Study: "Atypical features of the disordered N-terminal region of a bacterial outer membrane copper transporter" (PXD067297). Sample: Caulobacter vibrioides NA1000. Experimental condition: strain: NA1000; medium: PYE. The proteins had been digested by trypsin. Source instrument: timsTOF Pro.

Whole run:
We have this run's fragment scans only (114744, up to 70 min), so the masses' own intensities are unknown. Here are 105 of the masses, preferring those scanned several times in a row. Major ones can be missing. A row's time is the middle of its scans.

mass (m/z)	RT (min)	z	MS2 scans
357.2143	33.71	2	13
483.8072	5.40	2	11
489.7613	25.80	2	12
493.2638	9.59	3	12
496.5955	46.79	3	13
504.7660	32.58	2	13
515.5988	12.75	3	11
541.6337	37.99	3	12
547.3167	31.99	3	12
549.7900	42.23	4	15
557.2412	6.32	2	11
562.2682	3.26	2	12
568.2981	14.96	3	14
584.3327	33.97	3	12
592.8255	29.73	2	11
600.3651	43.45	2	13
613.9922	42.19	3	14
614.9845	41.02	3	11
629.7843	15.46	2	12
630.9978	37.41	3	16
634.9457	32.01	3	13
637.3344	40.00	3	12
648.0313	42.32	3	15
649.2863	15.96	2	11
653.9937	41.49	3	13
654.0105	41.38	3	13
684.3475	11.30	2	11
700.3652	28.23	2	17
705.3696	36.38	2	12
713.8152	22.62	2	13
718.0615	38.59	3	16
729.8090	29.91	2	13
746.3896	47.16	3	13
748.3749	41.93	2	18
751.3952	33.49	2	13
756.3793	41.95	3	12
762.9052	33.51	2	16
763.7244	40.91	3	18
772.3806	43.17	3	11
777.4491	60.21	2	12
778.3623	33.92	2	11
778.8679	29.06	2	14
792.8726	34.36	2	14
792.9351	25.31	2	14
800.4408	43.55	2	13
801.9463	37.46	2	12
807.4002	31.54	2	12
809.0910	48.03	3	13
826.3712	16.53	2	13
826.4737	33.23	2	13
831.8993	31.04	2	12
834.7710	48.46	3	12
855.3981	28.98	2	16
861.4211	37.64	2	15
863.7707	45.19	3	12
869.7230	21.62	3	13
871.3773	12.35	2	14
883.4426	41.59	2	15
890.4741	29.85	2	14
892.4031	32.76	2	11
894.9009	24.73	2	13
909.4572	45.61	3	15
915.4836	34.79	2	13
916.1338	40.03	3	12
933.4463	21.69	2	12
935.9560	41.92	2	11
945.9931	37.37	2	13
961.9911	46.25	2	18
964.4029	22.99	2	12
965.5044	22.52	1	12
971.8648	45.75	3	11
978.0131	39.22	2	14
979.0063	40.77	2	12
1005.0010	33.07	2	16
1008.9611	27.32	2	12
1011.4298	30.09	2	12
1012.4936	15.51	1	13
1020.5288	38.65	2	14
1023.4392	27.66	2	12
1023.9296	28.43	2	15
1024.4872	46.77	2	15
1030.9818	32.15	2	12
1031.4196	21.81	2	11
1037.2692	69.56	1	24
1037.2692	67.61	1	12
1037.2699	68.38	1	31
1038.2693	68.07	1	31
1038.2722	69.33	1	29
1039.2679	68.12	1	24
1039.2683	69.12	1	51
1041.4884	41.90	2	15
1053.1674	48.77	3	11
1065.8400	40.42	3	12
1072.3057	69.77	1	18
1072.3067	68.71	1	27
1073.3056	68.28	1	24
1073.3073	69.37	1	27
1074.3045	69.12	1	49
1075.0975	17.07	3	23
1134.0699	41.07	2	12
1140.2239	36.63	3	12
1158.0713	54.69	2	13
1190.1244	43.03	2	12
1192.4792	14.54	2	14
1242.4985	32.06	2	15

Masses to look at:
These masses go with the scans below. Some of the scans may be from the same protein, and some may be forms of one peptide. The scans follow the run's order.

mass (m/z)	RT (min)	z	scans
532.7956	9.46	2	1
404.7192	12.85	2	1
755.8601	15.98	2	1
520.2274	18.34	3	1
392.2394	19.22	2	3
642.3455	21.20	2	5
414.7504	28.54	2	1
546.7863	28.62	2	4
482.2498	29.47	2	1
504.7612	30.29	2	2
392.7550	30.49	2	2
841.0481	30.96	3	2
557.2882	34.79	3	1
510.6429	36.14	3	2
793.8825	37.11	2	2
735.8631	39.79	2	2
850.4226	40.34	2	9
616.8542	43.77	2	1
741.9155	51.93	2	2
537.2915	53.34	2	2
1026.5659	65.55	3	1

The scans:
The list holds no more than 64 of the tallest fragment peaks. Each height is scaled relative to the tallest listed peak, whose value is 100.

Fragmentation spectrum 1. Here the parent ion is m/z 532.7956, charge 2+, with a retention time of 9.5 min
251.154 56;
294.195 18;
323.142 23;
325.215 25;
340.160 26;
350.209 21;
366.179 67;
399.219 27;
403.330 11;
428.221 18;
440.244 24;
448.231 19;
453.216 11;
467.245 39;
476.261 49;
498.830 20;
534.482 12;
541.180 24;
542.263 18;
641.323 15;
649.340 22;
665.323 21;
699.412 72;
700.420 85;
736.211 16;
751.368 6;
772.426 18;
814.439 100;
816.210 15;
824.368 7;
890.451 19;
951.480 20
Interpreted peaks: b_2 = 251.154; y_6 2+ = 350.209; b_3 = 366.179; y_8-H2O 2+ = 467.245; y_8 2+ = 476.261; y_6 = 699.412; y_7 = 814.439
Interpretation: IHDPKVAER
ID confidence: 0.90

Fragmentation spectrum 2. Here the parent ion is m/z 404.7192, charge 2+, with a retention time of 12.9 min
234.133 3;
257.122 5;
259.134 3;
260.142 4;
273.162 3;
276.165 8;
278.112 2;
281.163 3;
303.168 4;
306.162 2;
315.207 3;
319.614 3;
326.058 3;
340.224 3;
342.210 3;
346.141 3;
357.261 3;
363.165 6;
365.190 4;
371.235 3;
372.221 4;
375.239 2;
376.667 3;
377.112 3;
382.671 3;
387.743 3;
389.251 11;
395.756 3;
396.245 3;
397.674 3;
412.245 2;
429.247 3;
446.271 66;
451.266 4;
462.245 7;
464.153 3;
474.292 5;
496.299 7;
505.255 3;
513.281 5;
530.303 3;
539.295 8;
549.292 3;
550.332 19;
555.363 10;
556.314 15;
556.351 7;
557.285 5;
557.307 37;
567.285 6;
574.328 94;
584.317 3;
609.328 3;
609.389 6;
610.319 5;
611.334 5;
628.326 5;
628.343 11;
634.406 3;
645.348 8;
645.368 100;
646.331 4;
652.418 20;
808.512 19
Interpreted peaks: AQG internal = 257.122; y_2 = 276.165; b_3-NH3 = 346.141; b_3 = 363.165; y_3-H2O = 371.235; y_3-NH3 = 372.221; y_3 = 389.251; y_4-NH3 = 429.247; y_4 = 446.271; y_5-H2O = 556.314; y_5-NH3 = 557.307; y_5 = 574.328; y_6-NH3 = 628.343; y_6 = 645.368
Interpretation: YAQGLTR
ID confidence: 0.99

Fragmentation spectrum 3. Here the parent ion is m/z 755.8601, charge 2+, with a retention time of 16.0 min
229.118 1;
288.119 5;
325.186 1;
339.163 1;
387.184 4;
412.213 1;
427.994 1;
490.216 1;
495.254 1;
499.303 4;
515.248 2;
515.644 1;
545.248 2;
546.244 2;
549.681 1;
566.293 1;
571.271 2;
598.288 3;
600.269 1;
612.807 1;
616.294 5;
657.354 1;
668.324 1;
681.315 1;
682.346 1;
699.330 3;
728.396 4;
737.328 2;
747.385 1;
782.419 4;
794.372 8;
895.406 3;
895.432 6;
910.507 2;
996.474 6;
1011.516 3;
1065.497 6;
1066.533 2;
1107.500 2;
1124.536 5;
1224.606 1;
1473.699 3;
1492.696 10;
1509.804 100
Interpreted peaks: b_3 = 288.119; b_4 = 387.184; y_4 = 495.254; b_5 = 515.248; y_5 = 566.293; b_6-H2O = 598.288; b_6 = 616.294; y_13-NH3 2+ = 668.324; b_7-H2O = 699.330; y_8 = 794.372; y_9 = 895.432; y_10 = 996.474; y_11-NH3 = 1107.500; y_11 = 1124.536
Interpretation: TGEVQTTGGNANSFK
ID confidence: 0.99

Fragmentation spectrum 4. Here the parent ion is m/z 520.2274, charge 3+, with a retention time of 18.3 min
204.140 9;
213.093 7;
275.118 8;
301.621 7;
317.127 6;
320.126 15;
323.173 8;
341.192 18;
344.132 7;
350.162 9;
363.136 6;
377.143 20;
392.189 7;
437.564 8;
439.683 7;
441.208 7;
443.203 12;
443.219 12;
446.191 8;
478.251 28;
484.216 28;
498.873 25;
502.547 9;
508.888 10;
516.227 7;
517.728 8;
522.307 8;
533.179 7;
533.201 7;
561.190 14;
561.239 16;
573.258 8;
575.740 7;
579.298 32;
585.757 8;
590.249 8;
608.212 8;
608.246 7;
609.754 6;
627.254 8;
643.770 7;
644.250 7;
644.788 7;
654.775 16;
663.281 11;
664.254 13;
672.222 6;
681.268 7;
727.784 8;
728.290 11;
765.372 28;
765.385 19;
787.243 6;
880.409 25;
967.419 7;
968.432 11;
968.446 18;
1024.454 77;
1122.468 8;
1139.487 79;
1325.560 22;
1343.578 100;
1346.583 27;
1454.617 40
Interpreted peaks: GFD internal = 320.126; y_3 = 341.192; GFDG internal = 377.143; y_4 = 478.251; y_8 2+ = 484.216; y_10-H2O 2+ = 561.239; y_5 = 579.298; b_11 2+ = 609.754; y_11 2+ = 643.770; y_12-H2O 2+ = 663.281; y_6 = 765.385; y_7 = 880.409; y_8 = 967.419; y_9 = 1024.454; y_10-NH3 = 1122.468; y_10 = 1139.487; y_12-H2O = 1325.560; y_12 = 1343.578; y_13-NH3 = 1454.617
Interpretation: SQGFDGSDWTHHGK
ID confidence: 0.99

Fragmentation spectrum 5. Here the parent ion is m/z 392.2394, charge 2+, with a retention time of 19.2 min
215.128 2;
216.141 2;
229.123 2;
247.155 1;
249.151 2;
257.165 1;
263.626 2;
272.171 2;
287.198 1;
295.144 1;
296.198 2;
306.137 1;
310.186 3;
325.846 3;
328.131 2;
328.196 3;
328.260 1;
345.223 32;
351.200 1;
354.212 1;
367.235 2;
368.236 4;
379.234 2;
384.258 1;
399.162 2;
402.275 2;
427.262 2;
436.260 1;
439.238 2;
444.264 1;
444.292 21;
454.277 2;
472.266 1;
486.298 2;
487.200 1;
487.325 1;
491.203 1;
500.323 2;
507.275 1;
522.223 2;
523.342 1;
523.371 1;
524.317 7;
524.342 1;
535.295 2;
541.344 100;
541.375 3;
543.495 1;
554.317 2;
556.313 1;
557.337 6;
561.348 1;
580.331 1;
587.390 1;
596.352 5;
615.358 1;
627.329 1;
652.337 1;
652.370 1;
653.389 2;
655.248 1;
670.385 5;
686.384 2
Interpreted peaks: PVV internal = 296.198; y_3-NH3 = 328.196; y_3 = 345.223; PVVA internal = 367.235; y_4-NH3 = 427.262; y_4 = 444.292; y_5-NH3 = 524.317; y_5 = 541.344; y_6-H2O = 652.370; y_6 = 670.385
Interpretation: LEPVVAR
ID confidence: 0.98

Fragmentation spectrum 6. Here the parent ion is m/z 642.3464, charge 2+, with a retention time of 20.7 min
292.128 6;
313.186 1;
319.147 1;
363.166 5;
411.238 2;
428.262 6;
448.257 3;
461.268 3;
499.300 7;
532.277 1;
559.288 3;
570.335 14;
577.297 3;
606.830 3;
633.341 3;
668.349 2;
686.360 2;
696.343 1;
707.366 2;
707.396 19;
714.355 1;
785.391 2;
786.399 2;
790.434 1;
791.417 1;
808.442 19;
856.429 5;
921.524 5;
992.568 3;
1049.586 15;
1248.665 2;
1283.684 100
Interpreted peaks: b_3 = 292.128; b_4 = 363.166; y_4-NH3 = 411.238; y_4 = 428.262; y_9 2+ = 461.268; y_5 = 499.300; b_6-H2O = 559.288; y_6 = 570.335; b_6 = 577.297; y_12 2+ = 606.830; p-H2O 2+ = 633.341; a_7 = 686.360; b_7-H2O = 696.343; y_7 = 707.396; b_7 = 714.355; b_8 = 785.391; b_8 isotope = 786.399; y_8-H2O = 790.434; y_8-NH3 = 791.417; y_8 = 808.442; b_9 = 856.429; y_9 = 921.524; y_10 = 992.568; y_11 = 1049.586; p = 1283.684
Interpretation: AYGALTHAAPGVR
ID confidence: 0.99

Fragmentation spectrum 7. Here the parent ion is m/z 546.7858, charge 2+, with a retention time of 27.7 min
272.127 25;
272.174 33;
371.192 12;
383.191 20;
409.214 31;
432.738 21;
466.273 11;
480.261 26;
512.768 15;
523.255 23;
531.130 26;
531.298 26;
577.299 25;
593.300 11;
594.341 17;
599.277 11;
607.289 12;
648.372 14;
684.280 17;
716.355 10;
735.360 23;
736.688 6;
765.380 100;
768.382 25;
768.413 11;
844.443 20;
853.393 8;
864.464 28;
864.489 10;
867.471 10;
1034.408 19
Interpreted peaks: VVGD internal = 371.192; y_7 2+ = 383.191; y_3 = 409.214; y_8 2+ = 432.738; y_4 = 480.261; y_7 = 765.380; y_8 = 864.464
Interpretation: EVVGDLAYAR
ID confidence: 0.90

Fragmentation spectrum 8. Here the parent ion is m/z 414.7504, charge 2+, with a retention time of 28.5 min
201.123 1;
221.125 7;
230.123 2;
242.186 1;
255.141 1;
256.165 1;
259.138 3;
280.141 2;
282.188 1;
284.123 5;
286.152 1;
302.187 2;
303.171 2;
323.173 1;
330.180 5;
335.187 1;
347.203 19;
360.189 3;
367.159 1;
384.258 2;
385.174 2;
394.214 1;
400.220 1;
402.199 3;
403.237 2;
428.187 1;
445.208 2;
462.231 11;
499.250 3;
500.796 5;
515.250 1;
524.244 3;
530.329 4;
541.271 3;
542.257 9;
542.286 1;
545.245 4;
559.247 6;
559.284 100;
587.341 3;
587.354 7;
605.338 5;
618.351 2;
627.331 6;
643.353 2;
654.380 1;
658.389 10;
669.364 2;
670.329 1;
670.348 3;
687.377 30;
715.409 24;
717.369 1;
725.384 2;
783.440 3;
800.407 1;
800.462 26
Interpreted peaks: y_2-H2O = 286.152; y_3-NH3 = 400.220; y_4 = 530.329; y_5 = 587.354; b_7 = 654.380; y_6 = 658.389; y_7 = 715.409
Interpretation: LGAGLLER
ID confidence: 0.90

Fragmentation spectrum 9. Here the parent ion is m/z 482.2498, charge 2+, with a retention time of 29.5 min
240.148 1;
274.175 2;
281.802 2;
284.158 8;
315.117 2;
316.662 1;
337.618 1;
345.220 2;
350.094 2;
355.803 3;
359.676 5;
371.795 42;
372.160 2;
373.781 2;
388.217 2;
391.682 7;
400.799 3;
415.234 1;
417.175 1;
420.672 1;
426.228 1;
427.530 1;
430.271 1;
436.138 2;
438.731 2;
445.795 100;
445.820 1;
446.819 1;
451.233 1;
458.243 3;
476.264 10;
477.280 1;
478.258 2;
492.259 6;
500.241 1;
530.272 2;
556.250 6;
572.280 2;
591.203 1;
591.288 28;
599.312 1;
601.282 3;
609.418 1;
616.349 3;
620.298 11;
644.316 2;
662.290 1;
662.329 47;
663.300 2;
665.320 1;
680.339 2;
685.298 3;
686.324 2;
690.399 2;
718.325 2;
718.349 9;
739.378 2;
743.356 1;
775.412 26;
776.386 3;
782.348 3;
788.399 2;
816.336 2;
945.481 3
Interpreted peaks: a_3 = 274.175; b_3-H2O = 284.158; y_3 = 345.220; y_7 2+ = 388.217; y_8 2+ = 438.731; y_4 = 476.264; y_5 = 591.288; y_6-H2O = 644.316; y_6 = 662.329; b_7 = 718.349; y_7 = 775.412
Interpretation: STLADMVAR
ID confidence: 0.99

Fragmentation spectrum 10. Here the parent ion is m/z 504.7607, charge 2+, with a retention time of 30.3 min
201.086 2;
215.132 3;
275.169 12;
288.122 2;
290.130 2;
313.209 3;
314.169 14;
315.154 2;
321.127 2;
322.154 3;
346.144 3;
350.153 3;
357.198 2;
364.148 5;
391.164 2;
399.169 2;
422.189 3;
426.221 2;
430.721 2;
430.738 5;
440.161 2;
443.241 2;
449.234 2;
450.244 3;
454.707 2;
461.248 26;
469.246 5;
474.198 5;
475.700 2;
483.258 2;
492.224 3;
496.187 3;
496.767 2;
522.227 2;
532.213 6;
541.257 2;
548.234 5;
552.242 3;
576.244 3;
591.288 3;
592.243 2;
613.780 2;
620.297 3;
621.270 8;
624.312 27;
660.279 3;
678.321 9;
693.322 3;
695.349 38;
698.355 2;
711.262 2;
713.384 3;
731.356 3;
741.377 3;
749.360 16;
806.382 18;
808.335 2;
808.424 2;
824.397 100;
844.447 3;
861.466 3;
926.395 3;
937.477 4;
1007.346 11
Interpreted peaks: EA internal = 201.086; y_3 = 275.169; b_3 = 314.169; EAY internal = 364.148; y_4-H2O = 443.241; y_4 = 461.248; y_8 2+ = 469.246; AYWA internal = 492.224; y_5 = 624.312; y_6-NH3 = 678.321; y_6 = 695.349; y_7-H2O = 806.382; y_7 = 824.397; y_8 = 937.477
Interpretation: ALEAYWAGK
ID confidence: 0.99

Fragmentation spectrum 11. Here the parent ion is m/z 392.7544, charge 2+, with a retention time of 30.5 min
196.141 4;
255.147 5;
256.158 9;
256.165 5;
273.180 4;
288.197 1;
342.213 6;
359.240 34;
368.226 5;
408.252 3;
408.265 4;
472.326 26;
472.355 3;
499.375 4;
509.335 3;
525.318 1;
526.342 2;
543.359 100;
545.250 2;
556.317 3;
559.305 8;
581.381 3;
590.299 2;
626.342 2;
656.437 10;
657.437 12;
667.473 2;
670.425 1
Interpreted peaks: ALA internal = 256.165; y_3-NH3 = 342.213; y_3 = 359.240; b_4-H2O = 408.265; y_4 = 472.326; y_5-NH3 = 526.342; y_5 = 543.359; y_6 = 656.437
Interpretation: QIALAIR
ID confidence: 0.95

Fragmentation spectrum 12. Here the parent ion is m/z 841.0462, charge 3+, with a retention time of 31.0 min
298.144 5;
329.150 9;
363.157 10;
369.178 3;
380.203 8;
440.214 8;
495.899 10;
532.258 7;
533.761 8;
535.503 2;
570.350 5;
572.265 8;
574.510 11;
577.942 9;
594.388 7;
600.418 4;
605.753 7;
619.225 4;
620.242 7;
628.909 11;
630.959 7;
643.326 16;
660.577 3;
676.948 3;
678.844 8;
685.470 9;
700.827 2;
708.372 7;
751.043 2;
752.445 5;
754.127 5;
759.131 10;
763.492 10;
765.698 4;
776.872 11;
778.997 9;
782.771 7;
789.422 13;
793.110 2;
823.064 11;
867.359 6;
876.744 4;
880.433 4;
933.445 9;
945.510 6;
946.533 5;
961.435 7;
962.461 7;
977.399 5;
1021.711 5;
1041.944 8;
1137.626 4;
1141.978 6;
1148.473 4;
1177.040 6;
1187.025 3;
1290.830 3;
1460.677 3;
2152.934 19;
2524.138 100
Interpreted peaks: b_4 = 369.178; b_5 = 440.214; y_13 2+ = 643.326; y_14 2+ = 678.844; y_7 = 789.422; y_9 = 945.510; y_20 2+ = 961.435; y_24 2+ = 1177.040; y_22 = 2152.934
Interpretation: PAAEAC[+57.0215]GPGC[+57.0215]GHAPGADGVPALEMTK
ID confidence: 0.90

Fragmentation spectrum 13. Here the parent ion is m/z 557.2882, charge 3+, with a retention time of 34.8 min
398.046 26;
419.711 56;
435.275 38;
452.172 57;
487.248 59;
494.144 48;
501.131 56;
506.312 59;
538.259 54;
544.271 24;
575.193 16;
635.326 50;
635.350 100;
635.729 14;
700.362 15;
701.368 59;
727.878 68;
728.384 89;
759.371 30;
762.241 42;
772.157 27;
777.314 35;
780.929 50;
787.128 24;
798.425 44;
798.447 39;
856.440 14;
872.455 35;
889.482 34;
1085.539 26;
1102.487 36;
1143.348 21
Interpreted peaks: y_3 = 435.275; y_4 = 506.312; y_5 = 635.350; b_7 = 700.362; y_6 = 798.425; b_9 = 872.455; y_9 = 1085.539
Interpretation: AKGQISDATYEAFLR
ID confidence: 0.90

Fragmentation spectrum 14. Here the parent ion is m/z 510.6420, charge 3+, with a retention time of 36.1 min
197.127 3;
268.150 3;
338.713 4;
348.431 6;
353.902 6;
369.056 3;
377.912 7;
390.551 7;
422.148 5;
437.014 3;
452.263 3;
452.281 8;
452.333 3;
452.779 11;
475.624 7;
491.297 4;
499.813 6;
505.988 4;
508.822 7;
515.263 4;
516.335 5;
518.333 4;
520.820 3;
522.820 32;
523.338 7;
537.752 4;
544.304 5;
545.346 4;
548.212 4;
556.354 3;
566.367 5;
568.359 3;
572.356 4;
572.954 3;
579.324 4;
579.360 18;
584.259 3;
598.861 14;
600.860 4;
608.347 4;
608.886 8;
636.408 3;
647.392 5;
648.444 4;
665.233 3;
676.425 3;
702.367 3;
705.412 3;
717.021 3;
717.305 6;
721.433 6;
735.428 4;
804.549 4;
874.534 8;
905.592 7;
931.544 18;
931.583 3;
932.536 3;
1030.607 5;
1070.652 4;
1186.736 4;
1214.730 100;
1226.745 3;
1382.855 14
Interpreted peaks: PV internal = 197.127; b_10 2+ = 522.820; b_6 = 579.324; b_11 2+ = 579.360; b_12-H2O 2+ = 598.861; b_13-H2O 2+ = 647.392; y_14-NH3 2+ = 721.433; b_7 = 735.428; b_9 = 931.544; a_12 = 1186.736; b_12 = 1214.730
Interpretation: ALGVHTRPVLLGPVT
ID confidence: 0.60

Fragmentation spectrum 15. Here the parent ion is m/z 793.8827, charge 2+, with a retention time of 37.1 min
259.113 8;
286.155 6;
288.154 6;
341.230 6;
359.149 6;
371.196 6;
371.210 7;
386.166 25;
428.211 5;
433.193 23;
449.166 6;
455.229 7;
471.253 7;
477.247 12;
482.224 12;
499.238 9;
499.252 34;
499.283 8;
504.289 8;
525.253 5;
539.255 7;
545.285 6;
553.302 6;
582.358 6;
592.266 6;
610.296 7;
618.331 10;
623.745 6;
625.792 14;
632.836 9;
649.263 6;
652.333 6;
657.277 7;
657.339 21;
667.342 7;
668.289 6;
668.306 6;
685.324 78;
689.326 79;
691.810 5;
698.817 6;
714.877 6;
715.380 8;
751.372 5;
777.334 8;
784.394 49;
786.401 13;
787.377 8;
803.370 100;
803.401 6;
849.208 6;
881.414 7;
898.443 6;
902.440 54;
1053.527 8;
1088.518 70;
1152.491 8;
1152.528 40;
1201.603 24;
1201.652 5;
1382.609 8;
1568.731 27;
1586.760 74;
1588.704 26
Interpreted peaks: WV internal = 286.155; b_4 = 386.166; GEQL internal = 428.211; a_5 = 471.253; y_4 = 477.247; b_5-NH3 = 482.224; b_5 = 499.252; y_5 = 592.266; a_6 = 657.339; b_6-NH3 = 668.306; b_6 = 685.324; y_6 = 689.326; b_7 = 784.394; y_7 = 803.370; b_8-NH3 = 881.414; b_8 = 898.443; y_8 = 902.440; y_9 = 1088.518; y_10 = 1201.603; p = 1586.760
Interpretation: AGEQLWVNPDC[+57.0215]GLK
ID confidence: 0.99

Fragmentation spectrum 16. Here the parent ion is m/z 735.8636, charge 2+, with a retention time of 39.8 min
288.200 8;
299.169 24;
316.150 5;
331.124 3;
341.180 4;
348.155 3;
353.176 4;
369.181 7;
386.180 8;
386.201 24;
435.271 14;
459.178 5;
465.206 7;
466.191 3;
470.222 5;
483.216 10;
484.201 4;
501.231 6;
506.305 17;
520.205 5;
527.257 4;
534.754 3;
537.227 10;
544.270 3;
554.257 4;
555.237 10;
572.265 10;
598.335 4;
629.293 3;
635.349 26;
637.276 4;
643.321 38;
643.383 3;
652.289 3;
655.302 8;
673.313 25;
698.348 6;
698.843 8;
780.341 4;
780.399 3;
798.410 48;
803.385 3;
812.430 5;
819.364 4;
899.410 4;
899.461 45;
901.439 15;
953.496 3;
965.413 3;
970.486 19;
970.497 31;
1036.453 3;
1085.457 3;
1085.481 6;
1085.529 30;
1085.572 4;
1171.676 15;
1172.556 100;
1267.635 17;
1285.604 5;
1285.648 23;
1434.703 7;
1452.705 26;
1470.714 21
Relative to scan 13, the neutral mass is about 199.13 Da lighter. Shared peaks include scan 13's y_3, y_4, y_5, y_6 and y_9. Moved by the same mass: scan 13's b_7 to 501.231 (b_5 here), b_9 to 673.313 (b_7 here).
Interpreted peaks: y_2 = 288.200; b_3 = 299.169; ISD internal = 316.150; EAF internal = 348.155; b_4-NH3 = 369.181; b_4 = 386.201; y_3 = 435.271; b_5-H2O = 483.216; b_5-NH3 = 484.201; b_5 = 501.231; y_4 = 506.305; y_9-NH3 2+ = 534.754; a_6 = 544.270; b_6-H2O = 554.257; b_6-NH3 = 555.237; b_6 = 572.265; y_5 = 635.349; y_11 2+ = 643.321; b_7-H2O = 655.302; b_7 = 673.313; y_12-H2O 2+ = 698.348; y_12-NH3 2+ = 698.843; y_6-H2O = 780.399; y_6 = 798.410; y_7 = 899.461; b_9 = 965.413; y_8 = 970.497; b_10 = 1036.453; y_9 = 1085.529; y_10 = 1172.556; y_11-H2O = 1267.635; y_11 = 1285.648; p = 1470.714
Interpretation: GQISDATYEAFLR
ID confidence: 0.99

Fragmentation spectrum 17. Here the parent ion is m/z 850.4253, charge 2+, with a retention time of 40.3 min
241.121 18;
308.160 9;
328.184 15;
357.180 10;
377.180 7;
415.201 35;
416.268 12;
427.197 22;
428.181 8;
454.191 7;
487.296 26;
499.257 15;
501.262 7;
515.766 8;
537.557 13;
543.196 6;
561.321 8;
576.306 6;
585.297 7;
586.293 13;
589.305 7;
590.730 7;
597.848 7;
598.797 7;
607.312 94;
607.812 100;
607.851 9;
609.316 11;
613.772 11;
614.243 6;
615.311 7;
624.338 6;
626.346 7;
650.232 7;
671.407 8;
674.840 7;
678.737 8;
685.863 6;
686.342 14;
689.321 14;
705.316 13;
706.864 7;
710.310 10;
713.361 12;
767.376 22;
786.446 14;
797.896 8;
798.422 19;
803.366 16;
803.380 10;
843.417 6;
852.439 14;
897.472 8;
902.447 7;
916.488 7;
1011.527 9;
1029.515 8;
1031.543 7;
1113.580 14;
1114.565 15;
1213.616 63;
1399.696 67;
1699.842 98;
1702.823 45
Relative to scan 15, this peptide measures about 113.09 Da heavier. The peaks in common include that scan's y_6, y_7 and y_8. Shifted by that mass: scan 15's b_4 to 499.257 (b_5 here), b_6 to 798.422 (b_7 here), b_7 to 897.472 (b_8 here), b_8 to 1011.527 (b_9 here).
Interpreted peaks: b_5 = 499.257; y_6 = 689.321; b_7 = 798.422; y_7 = 803.366; b_8 = 897.472; y_8 = 902.447; b_9 = 1011.527; p = 1699.842
Interpretation: LAGEQLWVNPDC[+57.0215]GLK
ID confidence: 0.90

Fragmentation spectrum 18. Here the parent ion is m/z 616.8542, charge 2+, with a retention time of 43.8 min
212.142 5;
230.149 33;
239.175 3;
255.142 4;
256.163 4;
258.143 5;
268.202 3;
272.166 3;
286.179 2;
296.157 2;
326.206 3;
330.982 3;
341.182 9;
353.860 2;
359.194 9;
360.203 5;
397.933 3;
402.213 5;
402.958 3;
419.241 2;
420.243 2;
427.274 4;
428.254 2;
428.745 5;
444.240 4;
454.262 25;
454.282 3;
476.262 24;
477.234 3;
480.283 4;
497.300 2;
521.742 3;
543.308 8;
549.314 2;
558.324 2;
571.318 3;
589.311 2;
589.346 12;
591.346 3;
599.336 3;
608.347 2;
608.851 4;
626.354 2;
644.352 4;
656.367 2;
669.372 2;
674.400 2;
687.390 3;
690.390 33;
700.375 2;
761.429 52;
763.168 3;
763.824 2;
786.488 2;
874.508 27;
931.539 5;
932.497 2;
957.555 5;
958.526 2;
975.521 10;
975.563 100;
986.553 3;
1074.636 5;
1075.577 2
Interpreted peaks: a_2 = 230.149; y_2-NH3 = 255.142; b_2 = 258.143; b_3-H2O = 341.182; b_3 = 359.194; y_3-NH3 = 402.213; y_3 = 419.241; b_4-H2O = 454.262; y_4 = 476.262; b_5 = 543.308; y_5 = 589.346; p-NH3 2+ = 608.347; b_6-H2O = 626.354; b_6 = 644.352; y_6 = 690.390; y_7 = 761.429; y_8 = 874.508; y_9-H2O = 957.555; y_9-NH3 = 958.526; y_9 = 975.563; y_10 = 1074.636
Interpretation: [+57.0215]-TVTIATLGFPR
ID confidence: 0.85

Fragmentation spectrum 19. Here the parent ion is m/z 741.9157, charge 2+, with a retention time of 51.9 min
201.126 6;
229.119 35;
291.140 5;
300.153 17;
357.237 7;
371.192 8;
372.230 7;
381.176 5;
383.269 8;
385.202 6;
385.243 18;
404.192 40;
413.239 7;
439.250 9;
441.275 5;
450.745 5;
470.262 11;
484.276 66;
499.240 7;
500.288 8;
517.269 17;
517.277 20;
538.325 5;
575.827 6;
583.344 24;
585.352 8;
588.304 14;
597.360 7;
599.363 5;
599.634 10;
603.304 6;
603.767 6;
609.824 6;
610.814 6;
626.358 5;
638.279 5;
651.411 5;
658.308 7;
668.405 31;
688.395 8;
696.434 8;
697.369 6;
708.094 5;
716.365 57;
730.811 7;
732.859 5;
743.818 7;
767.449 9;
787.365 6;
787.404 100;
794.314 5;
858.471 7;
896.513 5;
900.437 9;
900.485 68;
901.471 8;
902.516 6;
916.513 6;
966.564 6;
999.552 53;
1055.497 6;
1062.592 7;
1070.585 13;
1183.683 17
Interpreted peaks: a_2 = 201.126; b_2 = 229.119; b_3 = 300.153; a_4 = 385.243; y_4 = 404.192; b_4 = 413.239; y_9 2+ = 450.745; b_5 = 484.276; y_10 2+ = 500.288; y_5 = 517.277; b_6 = 583.344; y_6 = 588.304; b_7 = 696.434; y_7 = 716.365; y_8 = 787.404; y_9 = 900.485; b_10 = 966.564; y_10 = 999.552; y_11 = 1070.585; y_12 = 1183.683
Interpretation: VEALAVLAQALN[+0.9840]GGR
ID confidence: 0.90

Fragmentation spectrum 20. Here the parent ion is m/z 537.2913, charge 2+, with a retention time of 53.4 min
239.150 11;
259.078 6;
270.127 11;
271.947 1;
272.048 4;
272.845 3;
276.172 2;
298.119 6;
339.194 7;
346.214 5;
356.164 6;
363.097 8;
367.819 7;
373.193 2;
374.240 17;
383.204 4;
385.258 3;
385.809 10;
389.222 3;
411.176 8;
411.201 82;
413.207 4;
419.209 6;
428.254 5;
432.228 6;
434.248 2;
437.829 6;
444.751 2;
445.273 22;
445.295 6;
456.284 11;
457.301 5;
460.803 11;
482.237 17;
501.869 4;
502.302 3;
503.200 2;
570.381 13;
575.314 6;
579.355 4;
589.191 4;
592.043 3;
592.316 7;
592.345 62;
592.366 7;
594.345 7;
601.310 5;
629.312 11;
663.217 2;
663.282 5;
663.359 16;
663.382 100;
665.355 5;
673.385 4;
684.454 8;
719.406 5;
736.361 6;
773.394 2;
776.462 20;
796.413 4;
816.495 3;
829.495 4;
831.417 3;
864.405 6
Interpreted peaks: a_2 = 270.127; b_2 = 298.119; y_3 = 374.240; a_3 = 383.204; b_3 = 411.201; y_4-NH3 = 428.254; y_4 = 445.273; b_4 = 482.237; y_5-NH3 = 575.314; y_5 = 592.345; a_5 = 601.310; b_5 = 629.312; y_6 = 663.382; y_7 = 776.462
Interpretation: [-17.0265]-QWLAFAVQK
ID confidence: 0.99

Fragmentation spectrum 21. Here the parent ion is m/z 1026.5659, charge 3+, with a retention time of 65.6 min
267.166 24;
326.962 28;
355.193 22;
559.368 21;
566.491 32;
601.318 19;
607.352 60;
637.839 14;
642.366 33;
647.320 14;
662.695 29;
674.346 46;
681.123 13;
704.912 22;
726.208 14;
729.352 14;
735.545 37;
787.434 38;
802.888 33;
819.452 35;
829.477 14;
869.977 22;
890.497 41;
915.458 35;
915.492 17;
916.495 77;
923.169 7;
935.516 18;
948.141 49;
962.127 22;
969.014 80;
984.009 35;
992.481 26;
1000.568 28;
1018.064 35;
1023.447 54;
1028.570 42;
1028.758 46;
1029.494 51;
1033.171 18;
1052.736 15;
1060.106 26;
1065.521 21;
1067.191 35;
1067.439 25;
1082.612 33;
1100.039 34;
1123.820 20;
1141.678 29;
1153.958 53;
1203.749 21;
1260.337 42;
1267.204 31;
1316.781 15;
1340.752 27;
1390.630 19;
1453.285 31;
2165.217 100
Interpreted peaks: y_12 2+ = 642.366; y_6 = 674.346; y_7 = 787.434; y_8 = 915.492; y_18 2+ = 935.516; b_19 2+ = 969.014; y_9 = 1028.570; y_10 = 1141.678; y_13 = 1340.752
Interpretation: QIALAIRDEVVDLEATGAAIIQIDEAALR
ID confidence: 0.90

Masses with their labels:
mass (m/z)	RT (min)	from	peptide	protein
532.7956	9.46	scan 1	IHDPKVAER	metE
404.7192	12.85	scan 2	YAQGLTR	metE
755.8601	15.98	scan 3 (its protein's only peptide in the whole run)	TGEVQTTGGNANSFK	cpaJ (rests on one peptide)
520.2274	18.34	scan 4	SQGFDGSDWTHHGK	rusA
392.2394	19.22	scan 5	LEPVVAR	metE
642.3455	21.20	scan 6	AYGALTHAAPGVR	metE
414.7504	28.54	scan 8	LGAGLLER	MarR-family transcriptional regulator (A0A0H3CD78)
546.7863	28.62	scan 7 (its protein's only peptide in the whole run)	EVVGDLAYAR	histidine kinase (A0A0H3CBJ9) (rests on one peptide)
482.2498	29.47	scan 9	STLADMVAR	MarR-family transcriptional regulator (A0A0H3CD78)
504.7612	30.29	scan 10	ALEAYWAGK	metE
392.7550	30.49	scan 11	QIALAIR	metE
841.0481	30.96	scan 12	PAAEAC[+57.0215]GPGC[+57.0215]GHAPGADGVPALEMTK	metE
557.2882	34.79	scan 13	AKGQISDATYEAFLR	metE
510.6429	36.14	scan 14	ALGVHTRPVLLGPVT (uncertain)	metE, if the peptide is right
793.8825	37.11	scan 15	AGEQLWVNPDC[+57.0215]GLK	metE
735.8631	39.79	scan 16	GQISDATYEAFLR	metE
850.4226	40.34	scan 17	LAGEQLWVNPDC[+57.0215]GLK	metE
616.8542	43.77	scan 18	[+57.0215]-TVTIATLGFPR	metE
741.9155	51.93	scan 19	VEALAVLAQALN[+0.9840]GGR	metE
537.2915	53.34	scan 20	[-17.0265]-QWLAFAVQK	metE
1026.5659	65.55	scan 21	QIALAIRDEVVDLEATGAAIIQIDEAALR	metE

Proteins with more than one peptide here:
- Scans 1, 2, 5, 6, 10, 11, 12, 13, 15, 16, 17, 18, 19, 20 and 21: 15 peptides of 5-methyltetrahydropteroyltriglutamate--homocysteine methyltransferase (metE, Q9AAW1). These scans cover residues 2-12, 22-30, 107-132, 243-255, 326-332, 365-388, 411-419, 472-486, 563-569, 600-628 and 739-753 of its 777 residues. Scan 14 may belong here too.
- Scans 8 and 9: 2 peptides of MarR-family transcriptional regulator (CCNA_03791, A0A0H3CD78). These scans cover residues 9-16 and 73-81 of its 186 residues.